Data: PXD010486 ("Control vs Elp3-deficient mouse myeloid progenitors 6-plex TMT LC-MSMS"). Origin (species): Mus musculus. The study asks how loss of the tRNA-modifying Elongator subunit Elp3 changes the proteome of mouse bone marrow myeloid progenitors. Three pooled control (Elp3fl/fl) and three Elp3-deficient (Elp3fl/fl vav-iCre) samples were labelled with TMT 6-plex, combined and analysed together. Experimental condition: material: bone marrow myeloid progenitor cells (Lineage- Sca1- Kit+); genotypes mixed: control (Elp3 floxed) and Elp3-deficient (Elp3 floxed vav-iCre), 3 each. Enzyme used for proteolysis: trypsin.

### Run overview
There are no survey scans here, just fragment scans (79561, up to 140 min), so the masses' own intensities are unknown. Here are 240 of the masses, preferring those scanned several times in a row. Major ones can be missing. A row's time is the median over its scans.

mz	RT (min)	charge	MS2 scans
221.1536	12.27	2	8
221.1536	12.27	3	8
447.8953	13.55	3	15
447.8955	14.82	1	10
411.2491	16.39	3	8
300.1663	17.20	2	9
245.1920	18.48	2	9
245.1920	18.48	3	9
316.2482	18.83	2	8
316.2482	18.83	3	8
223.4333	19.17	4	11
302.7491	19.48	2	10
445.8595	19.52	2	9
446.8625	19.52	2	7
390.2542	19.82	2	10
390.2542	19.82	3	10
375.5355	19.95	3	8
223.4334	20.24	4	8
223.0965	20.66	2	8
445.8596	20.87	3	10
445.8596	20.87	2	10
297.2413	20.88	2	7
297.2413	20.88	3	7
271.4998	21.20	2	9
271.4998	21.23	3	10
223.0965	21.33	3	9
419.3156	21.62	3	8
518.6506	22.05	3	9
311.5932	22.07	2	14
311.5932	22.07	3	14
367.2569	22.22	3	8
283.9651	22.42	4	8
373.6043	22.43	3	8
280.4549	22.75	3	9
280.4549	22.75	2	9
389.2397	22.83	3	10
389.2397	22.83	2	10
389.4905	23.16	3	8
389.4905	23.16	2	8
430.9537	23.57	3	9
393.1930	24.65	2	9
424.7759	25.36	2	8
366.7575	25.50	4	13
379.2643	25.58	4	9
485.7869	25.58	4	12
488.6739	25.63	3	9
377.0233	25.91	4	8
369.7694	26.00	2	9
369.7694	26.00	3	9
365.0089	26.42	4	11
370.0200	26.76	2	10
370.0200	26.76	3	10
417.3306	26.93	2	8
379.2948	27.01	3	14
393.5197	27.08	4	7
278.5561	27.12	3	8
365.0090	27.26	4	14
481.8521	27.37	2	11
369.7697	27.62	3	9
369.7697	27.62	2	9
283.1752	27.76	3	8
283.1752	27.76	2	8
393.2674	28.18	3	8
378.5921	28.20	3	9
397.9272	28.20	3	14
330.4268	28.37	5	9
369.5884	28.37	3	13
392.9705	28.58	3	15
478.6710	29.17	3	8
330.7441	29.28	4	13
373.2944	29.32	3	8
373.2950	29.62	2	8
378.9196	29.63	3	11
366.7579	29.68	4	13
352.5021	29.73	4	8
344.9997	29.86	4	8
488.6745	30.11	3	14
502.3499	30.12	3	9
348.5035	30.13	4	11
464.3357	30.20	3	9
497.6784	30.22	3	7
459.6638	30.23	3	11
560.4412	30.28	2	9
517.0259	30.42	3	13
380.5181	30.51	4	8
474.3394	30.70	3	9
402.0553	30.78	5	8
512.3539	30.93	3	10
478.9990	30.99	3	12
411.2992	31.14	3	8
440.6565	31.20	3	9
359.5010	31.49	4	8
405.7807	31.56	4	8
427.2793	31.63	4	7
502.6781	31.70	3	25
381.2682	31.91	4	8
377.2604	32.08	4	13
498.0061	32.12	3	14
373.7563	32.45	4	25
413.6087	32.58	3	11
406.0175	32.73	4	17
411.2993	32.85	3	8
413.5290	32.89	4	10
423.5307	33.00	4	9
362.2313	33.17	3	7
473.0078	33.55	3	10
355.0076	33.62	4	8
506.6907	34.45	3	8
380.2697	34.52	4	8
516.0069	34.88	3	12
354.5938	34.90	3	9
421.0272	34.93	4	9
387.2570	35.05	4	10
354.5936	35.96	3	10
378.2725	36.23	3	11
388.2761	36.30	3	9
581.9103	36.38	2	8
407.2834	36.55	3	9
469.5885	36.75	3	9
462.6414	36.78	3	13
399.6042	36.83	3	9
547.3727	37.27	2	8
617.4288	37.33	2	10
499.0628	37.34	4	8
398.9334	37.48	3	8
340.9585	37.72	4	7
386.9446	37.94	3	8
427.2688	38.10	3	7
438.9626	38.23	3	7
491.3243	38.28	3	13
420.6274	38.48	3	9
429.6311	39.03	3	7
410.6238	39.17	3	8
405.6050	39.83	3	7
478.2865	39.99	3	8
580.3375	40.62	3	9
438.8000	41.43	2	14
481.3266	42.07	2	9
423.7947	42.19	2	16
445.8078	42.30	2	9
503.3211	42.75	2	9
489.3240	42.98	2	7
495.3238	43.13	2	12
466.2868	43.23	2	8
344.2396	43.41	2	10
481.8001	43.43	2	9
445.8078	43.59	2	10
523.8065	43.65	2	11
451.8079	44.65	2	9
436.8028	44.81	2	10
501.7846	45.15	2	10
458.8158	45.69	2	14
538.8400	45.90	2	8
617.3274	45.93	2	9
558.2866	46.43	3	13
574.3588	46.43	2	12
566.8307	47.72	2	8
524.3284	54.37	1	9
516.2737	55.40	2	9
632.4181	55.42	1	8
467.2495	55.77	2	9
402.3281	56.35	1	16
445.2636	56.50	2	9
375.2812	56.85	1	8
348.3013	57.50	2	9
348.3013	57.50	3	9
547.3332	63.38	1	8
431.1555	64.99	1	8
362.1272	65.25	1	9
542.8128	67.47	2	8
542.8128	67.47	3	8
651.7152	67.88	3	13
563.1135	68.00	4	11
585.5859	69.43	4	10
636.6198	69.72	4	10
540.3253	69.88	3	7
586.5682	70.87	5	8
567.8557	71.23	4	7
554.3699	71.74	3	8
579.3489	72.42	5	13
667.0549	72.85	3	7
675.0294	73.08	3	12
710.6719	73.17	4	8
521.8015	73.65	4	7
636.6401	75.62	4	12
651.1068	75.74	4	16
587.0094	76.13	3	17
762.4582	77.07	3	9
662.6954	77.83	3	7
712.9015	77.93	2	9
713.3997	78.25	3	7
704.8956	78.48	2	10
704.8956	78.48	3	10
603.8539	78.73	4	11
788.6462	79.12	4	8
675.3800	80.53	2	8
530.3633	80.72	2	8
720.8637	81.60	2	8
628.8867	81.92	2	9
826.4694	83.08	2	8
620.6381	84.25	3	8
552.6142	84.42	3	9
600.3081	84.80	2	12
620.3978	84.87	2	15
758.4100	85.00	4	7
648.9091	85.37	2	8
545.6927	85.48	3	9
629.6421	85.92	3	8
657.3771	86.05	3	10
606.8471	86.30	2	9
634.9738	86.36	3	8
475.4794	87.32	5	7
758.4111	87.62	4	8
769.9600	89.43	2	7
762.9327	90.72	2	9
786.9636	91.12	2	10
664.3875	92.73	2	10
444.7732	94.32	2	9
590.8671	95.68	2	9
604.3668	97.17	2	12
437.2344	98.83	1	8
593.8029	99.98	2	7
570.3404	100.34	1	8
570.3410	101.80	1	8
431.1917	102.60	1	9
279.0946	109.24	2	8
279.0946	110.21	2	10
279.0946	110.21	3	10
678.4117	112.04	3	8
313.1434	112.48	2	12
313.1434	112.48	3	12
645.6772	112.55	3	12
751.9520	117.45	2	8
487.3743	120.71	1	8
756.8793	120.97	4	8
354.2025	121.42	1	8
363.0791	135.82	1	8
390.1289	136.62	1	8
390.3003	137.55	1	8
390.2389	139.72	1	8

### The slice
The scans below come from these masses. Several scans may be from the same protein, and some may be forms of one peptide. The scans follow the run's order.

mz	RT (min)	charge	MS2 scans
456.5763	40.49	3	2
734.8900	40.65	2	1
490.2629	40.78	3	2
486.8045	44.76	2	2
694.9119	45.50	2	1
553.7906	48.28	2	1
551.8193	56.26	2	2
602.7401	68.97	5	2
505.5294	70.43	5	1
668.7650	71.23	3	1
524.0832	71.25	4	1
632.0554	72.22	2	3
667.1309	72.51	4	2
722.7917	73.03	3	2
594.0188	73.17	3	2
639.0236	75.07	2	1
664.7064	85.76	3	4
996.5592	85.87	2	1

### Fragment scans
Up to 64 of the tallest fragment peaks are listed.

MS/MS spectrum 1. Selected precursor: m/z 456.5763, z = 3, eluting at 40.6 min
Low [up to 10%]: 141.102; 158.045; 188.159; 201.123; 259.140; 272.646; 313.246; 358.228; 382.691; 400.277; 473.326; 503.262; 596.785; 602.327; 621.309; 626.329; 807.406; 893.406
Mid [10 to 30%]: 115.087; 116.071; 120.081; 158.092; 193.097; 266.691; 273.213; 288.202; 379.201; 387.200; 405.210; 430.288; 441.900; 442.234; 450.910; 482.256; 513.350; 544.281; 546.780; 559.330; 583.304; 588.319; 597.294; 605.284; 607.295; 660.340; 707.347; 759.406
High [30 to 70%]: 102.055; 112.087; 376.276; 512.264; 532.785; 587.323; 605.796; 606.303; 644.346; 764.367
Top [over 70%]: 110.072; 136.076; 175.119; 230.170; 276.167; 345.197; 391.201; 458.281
Peptide call: (tmt)-DLEGYRETR
Probability: 99%
Protein: N-alpha-acetyltransferase 15, NatA auxiliary subunit (Naa15, Q80UM3) (or a close relative)
Peak annotations: [(175.119, "y1"), (276.167, "y2"), (405.210, "y3"), (391.201, "y6^2"), (512.264, "y8^2"), (345.197, "b1"), (458.281, "b2"), (587.323, "b3"), (644.346, "b4"), (807.406, "b5"), (482.256, "b6^2"), (546.780, "b7^2"), (158.092, "y1-NH3"), (259.140, "y2-NH3"), (387.200, "y3-H2O"), (544.281, "y4-NH3"), (272.646, "y4-NH3^2"), (707.347, "y5-NH3"), (764.367, "y6-NH3"), (382.691, "y6-NH3^2"), (893.406, "y7-NH3"), (503.262, "y8-H2O^2"), (626.329, "b4-H2O"), (430.288, "a2"), (559.330, "a3"), (102.055, "imm(E)"), (112.087, "imm(R-NH3)"), (136.076, "imm(Y)"), (230.170, "whole tag")]

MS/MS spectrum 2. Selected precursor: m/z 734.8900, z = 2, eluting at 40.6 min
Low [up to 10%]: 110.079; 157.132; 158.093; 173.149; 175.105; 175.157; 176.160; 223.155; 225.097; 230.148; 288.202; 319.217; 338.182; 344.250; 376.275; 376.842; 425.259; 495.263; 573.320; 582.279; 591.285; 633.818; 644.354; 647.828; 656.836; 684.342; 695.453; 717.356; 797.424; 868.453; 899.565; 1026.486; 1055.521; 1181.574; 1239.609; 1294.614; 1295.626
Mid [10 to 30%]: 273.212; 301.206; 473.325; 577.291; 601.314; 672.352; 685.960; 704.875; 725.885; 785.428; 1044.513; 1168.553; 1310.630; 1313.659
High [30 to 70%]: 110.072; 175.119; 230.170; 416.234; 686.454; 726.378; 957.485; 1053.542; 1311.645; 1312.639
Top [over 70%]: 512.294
Peptide call: (tmt)-ADGQALGDSHLR
Probability: 99%
Protein: Ribonucleoprotein PTB-binding 1 (Raver1, Q9CW46)
Peak annotations: [(175.119, "y1"), (288.202, "y2"), (425.259, "y3"), (512.294, "y4"), (684.342, "y6"), (797.424, "y7"), (868.453, "y8"), (1053.542, "y10"), (1168.553, "y11"), (301.206, "b1"), (416.234, "b2"), (601.314, "b4"), (672.352, "b5"), (785.428, "b6"), (957.485, "b8"), (1044.513, "b9"), (1181.574, "b10"), (591.285, "b10^2"), (647.828, "b11^2"), (158.093, "y1-NH3"), (495.263, "y4-NH3"), (582.279, "b10-H2O^2"), (273.212, "a1"), (573.320, "a4"), (644.354, "a5"), (725.885, "precursor-H2O^2"), (726.378, "precursor-NH3^2"), (225.097, "internal SH"), (338.182, "internal SHL"), (110.072, "imm(H)"), (230.170, "whole tag")]

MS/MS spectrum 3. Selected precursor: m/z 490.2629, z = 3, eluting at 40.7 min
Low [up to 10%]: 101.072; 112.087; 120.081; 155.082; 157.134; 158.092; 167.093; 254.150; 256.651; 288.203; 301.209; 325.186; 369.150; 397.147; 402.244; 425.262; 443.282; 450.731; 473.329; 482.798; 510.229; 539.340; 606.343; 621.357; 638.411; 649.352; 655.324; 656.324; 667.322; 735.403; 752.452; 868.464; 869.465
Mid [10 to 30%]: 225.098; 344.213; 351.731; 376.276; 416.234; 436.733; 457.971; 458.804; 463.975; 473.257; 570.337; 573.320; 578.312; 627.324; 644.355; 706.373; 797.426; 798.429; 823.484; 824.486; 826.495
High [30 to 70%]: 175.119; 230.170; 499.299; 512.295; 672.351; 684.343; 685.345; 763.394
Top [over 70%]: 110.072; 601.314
Same neutral mass as scan 2, at another charge and at about the same time. The peaks in common include scan 2's b5, y1, y2, y3, y4, y6, y7 and y8.
Peptide call: (tmt)-ADGQALGDSHLR
Probability: 99%
Protein: Ribonucleoprotein PTB-binding 1 (Raver1, Q9CW46)
Peak annotations: [(175.119, "y1"), (288.203, "y2"), (425.262, "y3"), (512.295, "y4"), (256.651, "y4^2"), (627.324, "y5"), (684.343, "y6"), (797.426, "y7"), (868.464, "y8"), (301.209, "b1"), (416.234, "b2"), (473.257, "b3"), (601.314, "b4"), (672.351, "b5"), (158.092, "y1-NH3"), (667.322, "y6-NH3"), (655.324, "b5-NH3"), (573.320, "a4"), (644.355, "a5"), (225.098, "internal SH"), (397.147, "internal GDSH"), (101.072, "imm(Q)"), (110.072, "imm(H)"), (112.087, "imm(R-NH3)"), (230.170, "whole tag")]

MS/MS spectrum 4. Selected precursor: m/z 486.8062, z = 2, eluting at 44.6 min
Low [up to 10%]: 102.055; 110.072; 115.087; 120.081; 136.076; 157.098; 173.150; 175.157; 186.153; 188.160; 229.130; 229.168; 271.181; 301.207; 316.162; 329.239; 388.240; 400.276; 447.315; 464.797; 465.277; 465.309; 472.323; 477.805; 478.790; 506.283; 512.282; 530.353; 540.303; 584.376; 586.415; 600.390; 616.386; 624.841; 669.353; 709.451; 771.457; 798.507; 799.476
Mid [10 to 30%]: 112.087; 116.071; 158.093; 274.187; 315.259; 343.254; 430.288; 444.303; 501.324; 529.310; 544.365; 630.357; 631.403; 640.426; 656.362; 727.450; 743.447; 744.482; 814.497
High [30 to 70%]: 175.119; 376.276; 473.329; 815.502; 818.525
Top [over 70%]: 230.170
Peptide call: (tmt)-LTPVSAR
Probability: 95%
Protein: Cytochrome P450 20A1 (Cyp20a1, Q8BKE6)
Peak annotations: [(175.119, "y1"), (529.310, "y5"), (630.357, "y6"), (343.254, "b1"), (444.303, "b2"), (640.426, "b4"), (727.450, "b5"), (158.093, "y1-NH3"), (229.130, "y2-NH3"), (316.162, "y3-NH3"), (512.282, "y5-NH3"), (709.451, "b5-H2O"), (315.259, "a1"), (477.805, "precursor-H2O^2"), (112.087, "imm(R-NH3)"), (230.170, "whole tag")]

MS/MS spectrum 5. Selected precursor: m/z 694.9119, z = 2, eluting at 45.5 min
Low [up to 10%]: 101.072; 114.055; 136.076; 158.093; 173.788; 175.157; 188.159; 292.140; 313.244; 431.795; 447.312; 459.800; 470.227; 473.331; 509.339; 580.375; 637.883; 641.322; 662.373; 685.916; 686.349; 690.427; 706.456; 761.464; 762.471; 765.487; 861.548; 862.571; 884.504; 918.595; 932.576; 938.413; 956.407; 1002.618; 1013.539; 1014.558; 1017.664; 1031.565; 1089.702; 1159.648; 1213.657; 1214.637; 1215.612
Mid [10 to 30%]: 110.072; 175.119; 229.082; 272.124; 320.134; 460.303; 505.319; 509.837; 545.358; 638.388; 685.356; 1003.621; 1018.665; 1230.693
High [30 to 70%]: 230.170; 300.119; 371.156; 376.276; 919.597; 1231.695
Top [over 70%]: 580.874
Peptide call: (ac)-ADAAVGK(tmt)EK(tmt)
Probability: 99%
Protein: Chromatin accessibility complex protein 1 (Chrac1, Q9JKP8)
Peak annotations: [(376.276, "y1"), (505.319, "y2"), (862.571, "y3"), (919.597, "y4"), (460.303, "y4^2"), (1018.665, "y5"), (509.837, "y5^2"), (1089.702, "y6"), (545.358, "y6^2"), (580.874, "y7^2"), (638.388, "y8^2"), (114.055, "b1"), (229.082, "b2"), (300.119, "b3"), (371.156, "b4"), (470.227, "b5"), (884.504, "b7"), (1013.539, "b8"), (272.124, "a3"), (230.170, "whole tag")]

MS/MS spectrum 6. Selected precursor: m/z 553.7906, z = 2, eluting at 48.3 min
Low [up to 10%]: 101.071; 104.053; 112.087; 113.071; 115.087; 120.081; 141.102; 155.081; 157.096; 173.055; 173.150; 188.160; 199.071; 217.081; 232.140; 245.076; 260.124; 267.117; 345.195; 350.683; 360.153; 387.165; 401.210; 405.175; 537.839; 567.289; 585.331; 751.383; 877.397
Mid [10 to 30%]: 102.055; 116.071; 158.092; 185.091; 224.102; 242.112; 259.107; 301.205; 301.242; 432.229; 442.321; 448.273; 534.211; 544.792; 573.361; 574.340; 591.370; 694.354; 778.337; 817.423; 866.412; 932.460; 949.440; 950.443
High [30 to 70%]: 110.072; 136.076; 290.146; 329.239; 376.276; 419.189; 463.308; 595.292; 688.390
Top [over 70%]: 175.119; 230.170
Peptide call: (tmt)-VIMN(deam)EDR
Probability: 99%
Protein: Coagulation factor XIII A chain (F13a1, Q8BH61)
Peak annotations: [(175.119, "y1"), (290.146, "y2"), (419.189, "y3"), (534.211, "y4"), (778.337, "y6"), (329.239, "b1"), (442.321, "b2"), (573.361, "b3"), (688.390, "b4"), (817.423, "b5"), (932.460, "b6"), (158.092, "y1-NH3"), (301.242, "a1"), (102.055, "imm(E)"), (104.053, "imm(M)"), (112.087, "imm(R-NH3)"), (230.170, "whole tag")]

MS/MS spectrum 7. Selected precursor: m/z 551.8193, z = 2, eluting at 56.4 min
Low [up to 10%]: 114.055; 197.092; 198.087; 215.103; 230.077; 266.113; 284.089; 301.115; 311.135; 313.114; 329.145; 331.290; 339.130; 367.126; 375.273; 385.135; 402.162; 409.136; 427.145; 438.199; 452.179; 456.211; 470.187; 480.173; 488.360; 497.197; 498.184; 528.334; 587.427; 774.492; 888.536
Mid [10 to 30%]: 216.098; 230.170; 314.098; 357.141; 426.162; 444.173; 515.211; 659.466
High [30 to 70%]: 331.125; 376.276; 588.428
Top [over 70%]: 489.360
Peptide call: (ac)-ATNDAVLK(tmt)
Probability: 99%
Protein: Aminoacyl tRNA synthase complex-interacting multifunctional protein 1 (Aimp1, P31230)
Peak annotations: [(376.276, "y1"), (489.360, "y2"), (588.428, "y3"), (659.466, "y4"), (774.492, "y5"), (888.536, "y6"), (114.055, "b1"), (215.103, "b2"), (329.145, "b3"), (444.173, "b4"), (515.211, "b5"), (197.092, "b2-H2O"), (311.135, "b3-H2O"), (426.162, "b4-H2O"), (427.145, "b4-NH3"), (497.197, "b5-H2O"), (498.184, "b5-NH3"), (198.087, "internal TN-H2O"), (216.098, "internal TN"), (230.077, "internal ND"), (301.115, "internal NDA"), (313.114, "internal TND-H2O"), (331.125, "internal TND"), (402.162, "internal TNDA"), (230.170, "whole tag")]

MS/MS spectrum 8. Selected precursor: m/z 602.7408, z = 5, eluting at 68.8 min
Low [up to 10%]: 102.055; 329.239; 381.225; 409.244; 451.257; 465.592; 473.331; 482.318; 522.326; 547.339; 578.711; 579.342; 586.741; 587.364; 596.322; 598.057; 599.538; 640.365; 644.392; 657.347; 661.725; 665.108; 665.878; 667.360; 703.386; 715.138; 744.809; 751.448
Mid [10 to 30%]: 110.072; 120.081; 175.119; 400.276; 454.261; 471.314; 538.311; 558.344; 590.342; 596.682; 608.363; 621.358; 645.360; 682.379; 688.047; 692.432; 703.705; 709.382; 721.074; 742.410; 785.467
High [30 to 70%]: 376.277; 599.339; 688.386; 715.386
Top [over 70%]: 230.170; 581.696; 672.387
Peptide call: (tmt)-VAASNIVQMK(tmt)DDHDK(tmt)M(ox)FK(tmt)
Probability: 55%
Alternatives: (tmt)-VAASNIVQMK(tmt)DDH(ox)DK(tmt)MFK(tmt) (prob. 10%); (tmt)-VAASNIVQM(ox)K(tmt)DDHDK(tmt)MFK(tmt) (prob. 10%)
Localization is not certain.
Protein: Proteasome subunit beta type-2 (Psmb2, Q9R1P3), if the peptide is right
Peak annotations, assuming the first: [(376.277, "y1"), (640.365, "y6^2"), (465.592, "y7^3"), (709.382, "y11^3"), (742.410, "y12^3"), (329.239, "b1"), (400.276, "b2"), (471.314, "b3"), (558.344, "b4"), (672.387, "b5"), (785.467, "b6"), (608.363, "y6-CH4SO^2"), (644.392, "a5"), (599.339, "precursor-NH3^5"), (110.072, "imm(H)"), (120.081, "imm(F)"), (230.170, "whole tag"), (599.538, "precursor-NH3^5 13C")]

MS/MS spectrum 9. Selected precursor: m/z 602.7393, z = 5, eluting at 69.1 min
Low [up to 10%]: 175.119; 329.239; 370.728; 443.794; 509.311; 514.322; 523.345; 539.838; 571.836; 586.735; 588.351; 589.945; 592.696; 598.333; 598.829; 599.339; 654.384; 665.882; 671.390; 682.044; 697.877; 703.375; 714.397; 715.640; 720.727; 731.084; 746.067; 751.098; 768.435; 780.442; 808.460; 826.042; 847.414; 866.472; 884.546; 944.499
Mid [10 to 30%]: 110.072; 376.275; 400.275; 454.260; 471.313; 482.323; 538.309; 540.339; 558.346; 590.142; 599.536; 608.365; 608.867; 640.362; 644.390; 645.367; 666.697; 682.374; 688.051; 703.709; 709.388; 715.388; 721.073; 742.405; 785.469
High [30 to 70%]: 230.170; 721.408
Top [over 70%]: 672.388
Peptide call: (tmt)-VAASNIVQMK(tmt)DDHDK(tmt)M(ox)FK(tmt)
Probability: 99%
Protein: Proteasome subunit beta type-2 (Psmb2, Q9R1P3)
Peak annotations: [(376.275, "y1"), (523.345, "y2"), (514.322, "y4^2"), (571.836, "y5^2"), (640.362, "y6^2"), (697.877, "y7^2"), (666.697, "y10^3"), (709.388, "y11^3"), (742.405, "y12^3"), (329.239, "b1"), (400.275, "b2"), (471.313, "b3"), (558.346, "b4"), (672.388, "b5"), (785.469, "b6"), (884.546, "b7"), (808.460, "b11^2"), (482.323, "y4-CH4SO^2"), (539.838, "y5-CH4SO^2"), (608.365, "y6-CH4SO^2"), (665.882, "y7-CH4SO^2"), (540.339, "b4-H2O"), (654.384, "b5-H2O"), (644.390, "a5"), (599.339, "precursor-NH3^5"), (110.072, "imm(H)"), (230.170, "whole tag"), (599.536, "precursor-NH3^5 13C"), (608.867, "y6-CH4SO^2 13C")]

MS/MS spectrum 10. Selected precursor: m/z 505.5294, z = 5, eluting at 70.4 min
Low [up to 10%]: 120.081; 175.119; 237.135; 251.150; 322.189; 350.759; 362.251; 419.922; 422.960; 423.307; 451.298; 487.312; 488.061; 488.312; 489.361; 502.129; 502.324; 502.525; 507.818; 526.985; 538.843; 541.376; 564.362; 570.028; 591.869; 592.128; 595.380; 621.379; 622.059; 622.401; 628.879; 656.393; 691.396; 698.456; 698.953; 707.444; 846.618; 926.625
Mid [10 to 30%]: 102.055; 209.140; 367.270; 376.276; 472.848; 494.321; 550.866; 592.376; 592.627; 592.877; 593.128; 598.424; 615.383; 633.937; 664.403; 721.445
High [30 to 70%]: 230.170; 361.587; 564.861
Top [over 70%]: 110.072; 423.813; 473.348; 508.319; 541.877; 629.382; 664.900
Peptide call: (tmt)-LK(tmt)GSGNLEAIHVIK(tmt)K(tmt)
Probability: 99%
Protein: T-complex protein 1 subunit beta (Cct2, P80314)
Peak annotations: [(376.276, "y1"), (367.270, "y2^2"), (846.618, "y3"), (423.813, "y3^2"), (473.348, "y4^2"), (541.877, "y5^2"), (361.587, "y5^3"), (598.424, "y6^2"), (633.937, "y7^2"), (422.960, "y7^3"), (698.456, "y8^2"), (350.759, "b2^2"), (451.298, "b5^2"), (508.319, "b6^2"), (564.861, "b7^2"), (629.382, "b8^2"), (664.900, "b9^2"), (721.445, "b10^2"), (526.985, "b11^3"), (656.393, "b9-NH3^2"), (502.129, "precursor-NH3^5"), (209.140, "internal HV-CO"), (237.135, "internal HV"), (251.150, "internal IH"), (322.189, "internal AIH"), (102.055, "imm(E)"), (110.072, "imm(H)"), (230.170, "whole tag"), (698.953, "y8^2 13C")]

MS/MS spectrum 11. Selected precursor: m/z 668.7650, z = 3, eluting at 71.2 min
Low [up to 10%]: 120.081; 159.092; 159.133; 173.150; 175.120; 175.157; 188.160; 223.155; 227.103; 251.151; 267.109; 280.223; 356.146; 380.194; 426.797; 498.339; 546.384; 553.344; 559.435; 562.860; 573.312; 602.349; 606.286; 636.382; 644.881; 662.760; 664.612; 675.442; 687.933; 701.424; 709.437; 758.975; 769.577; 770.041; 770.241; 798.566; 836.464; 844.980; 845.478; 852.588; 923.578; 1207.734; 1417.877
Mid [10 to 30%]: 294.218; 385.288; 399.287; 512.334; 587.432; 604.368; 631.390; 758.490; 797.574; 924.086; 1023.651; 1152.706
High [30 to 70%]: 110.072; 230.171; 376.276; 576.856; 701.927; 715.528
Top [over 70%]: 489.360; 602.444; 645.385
Peptide call: (tmt)-K(tmt)PIPEEHLILK(tmt)
Probability: 99%
Protein: Protein transport protein Sec31A (Sec31a, Q3UPL0)
Peak annotations: [(376.276, "y1"), (489.360, "y2"), (602.444, "y3"), (715.528, "y4"), (852.588, "y5"), (426.797, "y5^2"), (1207.734, "y8"), (604.368, "y8^2"), (1417.877, "y10"), (709.437, "y10^2"), (587.432, "b1"), (294.218, "b1^2"), (797.574, "b3"), (399.287, "b3^2"), (512.334, "b5^2"), (1152.706, "b6"), (576.856, "b6^2"), (645.385, "b7^2"), (701.927, "b8^2"), (636.382, "b7-H2O^2"), (559.435, "a1"), (769.577, "a3"), (662.760, "precursor-H2O^3"), (223.155, "internal HL-CO"), (227.103, "internal PE"), (251.151, "internal HL"), (267.109, "internal EH"), (356.146, "internal PEE"), (380.194, "internal EHL"), (606.286, "internal PEEHL"), (110.072, "imm(H)"), (230.171, "whole tag")]

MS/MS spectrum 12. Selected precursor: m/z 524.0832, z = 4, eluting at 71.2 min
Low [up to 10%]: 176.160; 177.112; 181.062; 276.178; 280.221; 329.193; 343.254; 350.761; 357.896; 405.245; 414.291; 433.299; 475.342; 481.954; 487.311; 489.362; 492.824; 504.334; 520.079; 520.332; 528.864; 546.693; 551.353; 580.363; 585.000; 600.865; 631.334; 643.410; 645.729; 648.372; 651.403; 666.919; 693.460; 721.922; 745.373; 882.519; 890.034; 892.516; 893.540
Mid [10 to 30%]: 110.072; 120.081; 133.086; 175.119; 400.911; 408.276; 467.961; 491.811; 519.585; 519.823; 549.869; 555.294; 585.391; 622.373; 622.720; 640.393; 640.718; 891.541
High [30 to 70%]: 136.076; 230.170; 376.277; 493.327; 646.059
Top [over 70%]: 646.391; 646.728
Peptide call: (tmt)-K(tmt)LVSAVVEYGGK(tmt)R
Probability: 50%
Protein: Vacuolar protein sorting-associated protein 45 (Vps45, P97390), if the peptide is right
Peak annotations: [(175.119, "y1"), (405.245, "y5^2"), (350.761, "b2^2"), (528.864, "b6^2"), (519.585, "precursor-H2O^4"), (519.823, "precursor-NH3^4"), (136.076, "imm(Y)"), (230.170, "whole tag"), (520.079, "precursor-NH3^4 13C"), (520.332, "precursor-NH3^4 13C2")]

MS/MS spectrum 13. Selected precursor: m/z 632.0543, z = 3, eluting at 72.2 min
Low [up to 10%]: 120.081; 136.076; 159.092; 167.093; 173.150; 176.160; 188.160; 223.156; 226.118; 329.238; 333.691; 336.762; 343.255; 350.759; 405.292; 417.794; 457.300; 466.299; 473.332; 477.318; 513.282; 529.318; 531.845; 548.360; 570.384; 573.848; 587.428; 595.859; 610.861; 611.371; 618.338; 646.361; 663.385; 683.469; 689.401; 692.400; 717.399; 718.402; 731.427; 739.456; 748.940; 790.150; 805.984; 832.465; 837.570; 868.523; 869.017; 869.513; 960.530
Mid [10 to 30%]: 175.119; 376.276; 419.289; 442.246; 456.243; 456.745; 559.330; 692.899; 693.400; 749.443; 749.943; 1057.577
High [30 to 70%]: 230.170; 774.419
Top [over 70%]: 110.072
Peptide call: (tmt)-K(tmt)IHPQTIISGWR
Probability: 99%
Protein: T-complex protein 1 subunit beta (Cct2, P80314)
Peak annotations: [(175.119, "y1"), (618.338, "y5"), (731.427, "y6"), (832.465, "y7"), (960.530, "y8"), (1057.577, "y9"), (587.428, "b1"), (350.759, "b2^2"), (837.570, "b3"), (419.289, "b3^2"), (531.845, "b5^2"), (573.848, "b6-NH3^2"), (110.072, "imm(H)"), (159.092, "imm(W)"), (230.170, "whole tag")]
Apparently also in the isolation window: (tmt)-ITDSAGHILYAK(tmt)EDATK(tmt) (4+, m/z 630.86): y1 376.276, y3 548.360, b3 559.330, b4 646.361, y4 663.385, b5 717.399, b6 774.419

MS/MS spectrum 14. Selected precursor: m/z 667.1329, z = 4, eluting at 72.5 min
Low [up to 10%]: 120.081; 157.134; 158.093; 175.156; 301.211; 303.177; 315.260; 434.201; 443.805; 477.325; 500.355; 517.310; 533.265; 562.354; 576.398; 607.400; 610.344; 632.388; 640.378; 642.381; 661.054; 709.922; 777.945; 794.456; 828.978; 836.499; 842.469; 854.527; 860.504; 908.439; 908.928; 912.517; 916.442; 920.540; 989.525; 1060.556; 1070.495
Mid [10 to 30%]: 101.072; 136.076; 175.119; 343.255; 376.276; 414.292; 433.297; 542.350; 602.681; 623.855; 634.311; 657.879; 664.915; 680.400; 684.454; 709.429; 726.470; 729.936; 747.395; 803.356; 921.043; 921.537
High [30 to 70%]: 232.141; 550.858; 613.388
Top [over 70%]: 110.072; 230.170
Peptide call: (tmt)-ALQALQQEHK(tmt)AEIITVSDGR
Probability: 99%
Protein: Vacuolar protein-sorting-associated protein 25 (Vps25, Q9CQ80)
Peak annotations: [(175.119, "y1"), (232.141, "y2"), (434.201, "y4"), (533.265, "y5"), (634.311, "y6"), (747.395, "y7"), (989.525, "y9"), (1060.556, "y10"), (777.945, "y12^2"), (842.469, "y13^2"), (301.211, "b1"), (414.292, "b2"), (542.350, "b3"), (613.388, "b4"), (726.470, "b5"), (854.527, "b6"), (602.681, "b12^3"), (640.378, "b13^3"), (158.093, "y1-NH3"), (101.072, "imm(Q)"), (110.072, "imm(H)"), (230.170, "whole tag")]

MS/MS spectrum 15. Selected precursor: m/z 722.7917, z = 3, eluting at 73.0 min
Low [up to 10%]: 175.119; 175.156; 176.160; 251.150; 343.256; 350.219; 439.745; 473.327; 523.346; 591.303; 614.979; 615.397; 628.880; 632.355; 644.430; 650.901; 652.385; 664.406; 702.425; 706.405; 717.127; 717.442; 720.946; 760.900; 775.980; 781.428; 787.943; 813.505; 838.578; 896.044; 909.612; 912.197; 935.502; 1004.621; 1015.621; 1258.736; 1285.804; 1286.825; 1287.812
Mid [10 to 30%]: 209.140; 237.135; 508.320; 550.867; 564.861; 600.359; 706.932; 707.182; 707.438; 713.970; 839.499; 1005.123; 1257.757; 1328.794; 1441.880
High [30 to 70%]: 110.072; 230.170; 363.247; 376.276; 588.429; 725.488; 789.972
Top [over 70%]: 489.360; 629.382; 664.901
Relative to scan 10, the neutral mass is about 357.26 Da lighter. The peaks in common include that scan's b6^2, b7^2, b8^2, b9^2 and y1. Shifted by that mass, divided by the ion's charge: scan 10's y3 to 489.360 (y2 here), y5^2 to 363.247 (y4^2 here).
Peptide call: (tmt)-LK(tmt)GSGNLEAIHVIK(tmt)
Probability: 99%
Protein: T-complex protein 1 subunit beta (Cct2, P80314)
Peak annotations: [(376.276, "y1"), (489.360, "y2"), (588.429, "y3"), (725.488, "y4"), (363.247, "y4^2"), (838.578, "y5"), (909.612, "y6"), (343.256, "b1"), (508.320, "b6^2"), (564.861, "b7^2"), (1257.757, "b8"), (629.382, "b8^2"), (1328.794, "b9"), (664.901, "b9^2"), (1441.880, "b10"), (789.972, "b11^2"), (896.044, "b13^2"), (209.140, "internal HV-CO"), (237.135, "internal HV"), (251.150, "internal IH"), (350.219, "internal IHV"), (110.072, "imm(H)"), (230.170, "whole tag")]

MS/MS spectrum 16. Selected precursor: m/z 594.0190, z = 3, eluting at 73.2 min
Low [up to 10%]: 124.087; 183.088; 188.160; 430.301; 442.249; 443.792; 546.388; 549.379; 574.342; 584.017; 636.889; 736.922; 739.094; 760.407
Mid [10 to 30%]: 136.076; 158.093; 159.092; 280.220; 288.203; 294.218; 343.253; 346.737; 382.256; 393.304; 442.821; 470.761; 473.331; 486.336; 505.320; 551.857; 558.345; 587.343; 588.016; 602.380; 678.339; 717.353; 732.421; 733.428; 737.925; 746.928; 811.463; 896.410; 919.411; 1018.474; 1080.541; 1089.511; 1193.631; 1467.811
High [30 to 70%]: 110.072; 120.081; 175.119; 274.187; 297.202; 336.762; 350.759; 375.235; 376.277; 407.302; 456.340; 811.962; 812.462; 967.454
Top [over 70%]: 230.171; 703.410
Peptide call: (tmt)-K(tmt)LIASMTSDSLR
Probability: 99%
Protein: Coagulation factor XIII A chain (F13a1, Q8BH61)
Peak annotations: [(175.119, "y1"), (288.203, "y2"), (375.235, "y3"), (678.339, "y6"), (896.410, "y8"), (967.454, "y9"), (1080.541, "y10"), (1193.631, "y11"), (294.218, "b1^2"), (350.759, "b2^2"), (407.302, "b3^2"), (442.821, "b4^2"), (486.336, "b5^2"), (551.857, "b6^2"), (602.380, "b7^2"), (703.410, "b9^2"), (746.928, "b10^2"), (158.093, "y1-NH3"), (636.889, "b8-H2O^2"), (737.925, "b10-H2O^2"), (588.016, "precursor-H2O^3"), (230.171, "whole tag")]

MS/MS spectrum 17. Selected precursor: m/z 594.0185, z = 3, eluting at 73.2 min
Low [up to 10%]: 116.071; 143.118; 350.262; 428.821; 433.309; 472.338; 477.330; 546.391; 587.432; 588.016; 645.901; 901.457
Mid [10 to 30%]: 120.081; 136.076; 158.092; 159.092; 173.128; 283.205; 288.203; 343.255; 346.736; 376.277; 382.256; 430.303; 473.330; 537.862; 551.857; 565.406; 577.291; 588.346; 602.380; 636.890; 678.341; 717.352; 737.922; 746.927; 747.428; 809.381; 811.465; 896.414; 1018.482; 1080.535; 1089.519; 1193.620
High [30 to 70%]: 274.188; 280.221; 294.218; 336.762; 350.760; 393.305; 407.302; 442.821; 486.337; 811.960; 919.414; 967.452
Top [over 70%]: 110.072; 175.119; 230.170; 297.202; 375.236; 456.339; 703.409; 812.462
The same precursor as scan 16 and at about the same time. The peaks in common include scan 16's y1, y2, y3, y6, y8, y9, y10 and y11.
Peptide call: (tmt)-K(tmt)LIASMTSDSLR
Probability: 99%
Protein: Coagulation factor XIII A chain (F13a1, Q8BH61)
Peak annotations: [(175.119, "y1"), (288.203, "y2"), (375.236, "y3"), (577.291, "y5"), (678.341, "y6"), (809.381, "y7"), (896.414, "y8"), (967.452, "y9"), (1080.535, "y10"), (1193.620, "y11"), (587.432, "b1"), (294.218, "b1^2"), (350.760, "b2^2"), (407.302, "b3^2"), (442.821, "b4^2"), (486.337, "b5^2"), (551.857, "b6^2"), (602.380, "b7^2"), (645.901, "b8^2"), (703.409, "b9^2"), (746.927, "b10^2"), (158.092, "y1-NH3"), (477.330, "b5-H2O^2"), (636.890, "b8-H2O^2"), (737.922, "b10-H2O^2"), (588.016, "precursor-H2O^3"), (588.346, "precursor-NH3^3"), (230.170, "whole tag"), (747.428, "b10^2 13C")]

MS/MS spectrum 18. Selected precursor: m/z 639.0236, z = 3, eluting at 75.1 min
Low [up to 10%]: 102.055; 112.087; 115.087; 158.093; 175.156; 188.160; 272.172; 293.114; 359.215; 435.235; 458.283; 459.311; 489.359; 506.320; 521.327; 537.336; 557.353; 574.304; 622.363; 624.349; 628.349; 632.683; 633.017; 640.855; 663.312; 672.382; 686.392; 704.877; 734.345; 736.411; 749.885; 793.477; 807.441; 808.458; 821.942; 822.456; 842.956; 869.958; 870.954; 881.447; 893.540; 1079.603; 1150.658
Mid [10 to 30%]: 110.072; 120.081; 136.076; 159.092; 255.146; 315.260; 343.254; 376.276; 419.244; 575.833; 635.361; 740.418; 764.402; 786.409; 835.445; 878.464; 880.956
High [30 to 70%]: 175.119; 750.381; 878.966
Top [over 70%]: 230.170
Peptide call: (tmt)-IYEEAWTK(tmt)YPR selected as M+1
Probability: 99%
Protein: N-alpha-acetyltransferase 15, NatA auxiliary subunit (Naa15, Q80UM3)
Peak annotations: [(175.119, "y1"), (272.172, "y2"), (435.235, "y3"), (893.540, "y5"), (1150.658, "y7"), (575.833, "y7^2"), (704.877, "y9^2"), (786.409, "y10^2"), (343.254, "b1"), (506.320, "b2"), (635.361, "b3"), (764.402, "b4"), (835.445, "b5"), (740.418, "b8^2"), (821.942, "b9^2"), (158.093, "y1-NH3"), (255.146, "y2-NH3"), (315.260, "a1"), (736.411, "a4"), (807.441, "a5"), (632.683, "precursor-H2O^3"), (633.017, "precursor-NH3^3"), (808.458, "internal WTK(tmt)Y"), (102.055, "imm(E)"), (112.087, "imm(R-NH3)"), (136.076, "imm(Y)"), (159.092, "imm(W)"), (230.170, "whole tag")]

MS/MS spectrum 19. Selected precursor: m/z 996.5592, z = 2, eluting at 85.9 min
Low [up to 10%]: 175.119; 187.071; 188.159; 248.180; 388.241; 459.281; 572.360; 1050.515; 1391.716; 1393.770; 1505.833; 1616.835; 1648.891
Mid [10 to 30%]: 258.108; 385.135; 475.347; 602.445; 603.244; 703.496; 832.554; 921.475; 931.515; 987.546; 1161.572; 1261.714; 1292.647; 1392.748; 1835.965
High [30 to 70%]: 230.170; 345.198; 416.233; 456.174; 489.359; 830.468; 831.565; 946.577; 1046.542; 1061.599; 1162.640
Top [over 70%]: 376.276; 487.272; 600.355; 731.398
Peptide call: (tmt)-DAALMVTN(deam)DGATILK(tmt)
Probability: 99%
Protein: T-complex protein 1 subunit beta (Cct2, P80314)
Peak annotations: [(376.276, "y1"), (489.359, "y2"), (602.445, "y3"), (703.496, "y4"), (831.565, "y6"), (946.577, "y7"), (1061.599, "y8"), (1162.640, "y9"), (1261.714, "y10"), (1392.748, "y11"), (1505.833, "y12"), (345.198, "b1"), (416.233, "b2"), (487.272, "b3"), (600.355, "b4"), (731.398, "b5"), (830.468, "b6"), (931.515, "b7"), (1046.542, "b8"), (1161.572, "b9"), (1616.835, "b14"), (388.241, "a2"), (459.281, "a3"), (572.360, "a4"), (987.546, "precursor-H2O^2"), (230.170, "whole tag")]

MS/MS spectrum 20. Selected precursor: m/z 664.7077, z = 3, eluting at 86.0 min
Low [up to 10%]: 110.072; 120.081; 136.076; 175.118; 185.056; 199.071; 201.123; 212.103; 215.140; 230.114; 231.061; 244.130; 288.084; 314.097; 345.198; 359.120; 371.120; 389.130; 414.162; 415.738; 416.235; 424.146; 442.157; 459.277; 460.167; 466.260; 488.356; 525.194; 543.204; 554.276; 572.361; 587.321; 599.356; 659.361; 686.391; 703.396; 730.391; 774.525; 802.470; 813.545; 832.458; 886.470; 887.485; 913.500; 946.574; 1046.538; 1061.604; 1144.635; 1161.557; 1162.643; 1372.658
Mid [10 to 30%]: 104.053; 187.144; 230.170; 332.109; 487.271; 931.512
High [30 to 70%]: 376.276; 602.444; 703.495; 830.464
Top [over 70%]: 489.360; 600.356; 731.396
The same neutral mass as scan 19, at another charge and at about the same time. Recurring here: scan 19's b9, y1, y2, y3, y4, y7, y8 and y9.
Peptide call: (tmt)-DAALMVTN(deam)DGATILK(tmt)
Probability: 99%
Protein: T-complex protein 1 subunit beta (Cct2, P80314)
Peak annotations: [(376.276, "y1"), (489.360, "y2"), (602.444, "y3"), (703.495, "y4"), (774.525, "y5"), (946.574, "y7"), (1061.604, "y8"), (1162.643, "y9"), (345.198, "b1"), (416.235, "b2"), (487.271, "b3"), (600.356, "b4"), (731.396, "b5"), (830.464, "b6"), (931.512, "b7"), (1046.538, "b8"), (1161.557, "b9"), (813.545, "y6-H2O"), (1144.635, "y9-H2O"), (913.500, "b7-H2O"), (1372.658, "b12-H2O"), (459.277, "a3"), (572.361, "a4"), (703.396, "a5"), (802.470, "a6"), (187.144, "internal TI-CO"), (201.123, "internal VT"), (212.103, "internal GAT-H2O"), (215.140, "internal TI"), (230.114, "internal GAT"), (231.061, "internal N(deam)D"), (288.084, "internal N(deam)DG"), (314.097, "internal TN(deam)D-H2O"), (332.109, "internal TN(deam)D"), (359.120, "internal N(deam)DGA"), (389.130, "internal TN(deam)DG"), (104.053, "imm(M)"), (230.170, "whole tag")]

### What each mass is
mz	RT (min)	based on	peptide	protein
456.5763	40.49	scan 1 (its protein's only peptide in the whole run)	(tmt)-DLEGYRETR	Naa15 (or a close relative) (rests on one peptide)
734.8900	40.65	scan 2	(tmt)-ADGQALGDSHLR	Raver1
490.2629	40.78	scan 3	(tmt)-ADGQALGDSHLR	Raver1
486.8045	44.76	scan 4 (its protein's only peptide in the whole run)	(tmt)-LTPVSAR	Cyp20a1 (rests on one peptide)
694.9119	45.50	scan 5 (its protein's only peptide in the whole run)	(ac)-ADAAVGK(tmt)EK(tmt)	Chrac1 (rests on one peptide)
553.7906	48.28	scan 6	(tmt)-VIMN(deam)EDR	F13a1
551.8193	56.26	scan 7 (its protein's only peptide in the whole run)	(ac)-ATNDAVLK(tmt)	Aimp1 (rests on one peptide)
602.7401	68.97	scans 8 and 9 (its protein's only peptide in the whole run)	(tmt)-VAASNIVQMK(tmt)DDHDK(tmt)M(ox)FK(tmt)	Psmb2 (rests on one peptide)
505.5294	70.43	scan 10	(tmt)-LK(tmt)GSGNLEAIHVIK(tmt)K(tmt)	Cct2
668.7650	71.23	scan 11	(tmt)-K(tmt)PIPEEHLILK(tmt)	Sec31a
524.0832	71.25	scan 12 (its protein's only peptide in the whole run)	(tmt)-K(tmt)LVSAVVEYGGK(tmt)R (uncertain)	Vps45, if the peptide is right (rests on one peptide)
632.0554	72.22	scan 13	(tmt)-K(tmt)IHPQTIISGWR	Cct2
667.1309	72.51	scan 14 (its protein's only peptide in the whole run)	(tmt)-ALQALQQEHK(tmt)AEIITVSDGR	Vps25 (rests on one peptide)
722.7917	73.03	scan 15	(tmt)-LK(tmt)GSGNLEAIHVIK(tmt)	Cct2
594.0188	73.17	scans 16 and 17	(tmt)-K(tmt)LIASMTSDSLR	F13a1
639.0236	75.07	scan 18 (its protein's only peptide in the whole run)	(tmt)-IYEEAWTK(tmt)YPR selected as M+1	Naa15 (rests on one peptide)
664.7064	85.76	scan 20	(tmt)-DAALMVTN(deam)DGATILK(tmt)	Cct2
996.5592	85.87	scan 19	(tmt)-DAALMVTN(deam)DGATILK(tmt)	Cct2

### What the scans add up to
- Scans 1 and 18: 2 peptides of N-alpha-acetyltransferase 15, NatA auxiliary subunit (Naa15, Q80UM3). These scans cover residues 129-137 and 279-289 of its 865 residues. 1 of the peptides could also come from a close relative.
- Scans 6, 16 and 17: 2 peptides of Coagulation factor XIII A chain (F13a1, Q8BH61). These scans cover residues 135-141 and 705-716 of its 732 residues.
- Scans 10, 13, 15, 19 and 20: 4 peptides of T-complex protein 1 subunit beta (Cct2, P80314). These scans cover residues 58-72, 120-131 and 190-204 of its 535 residues.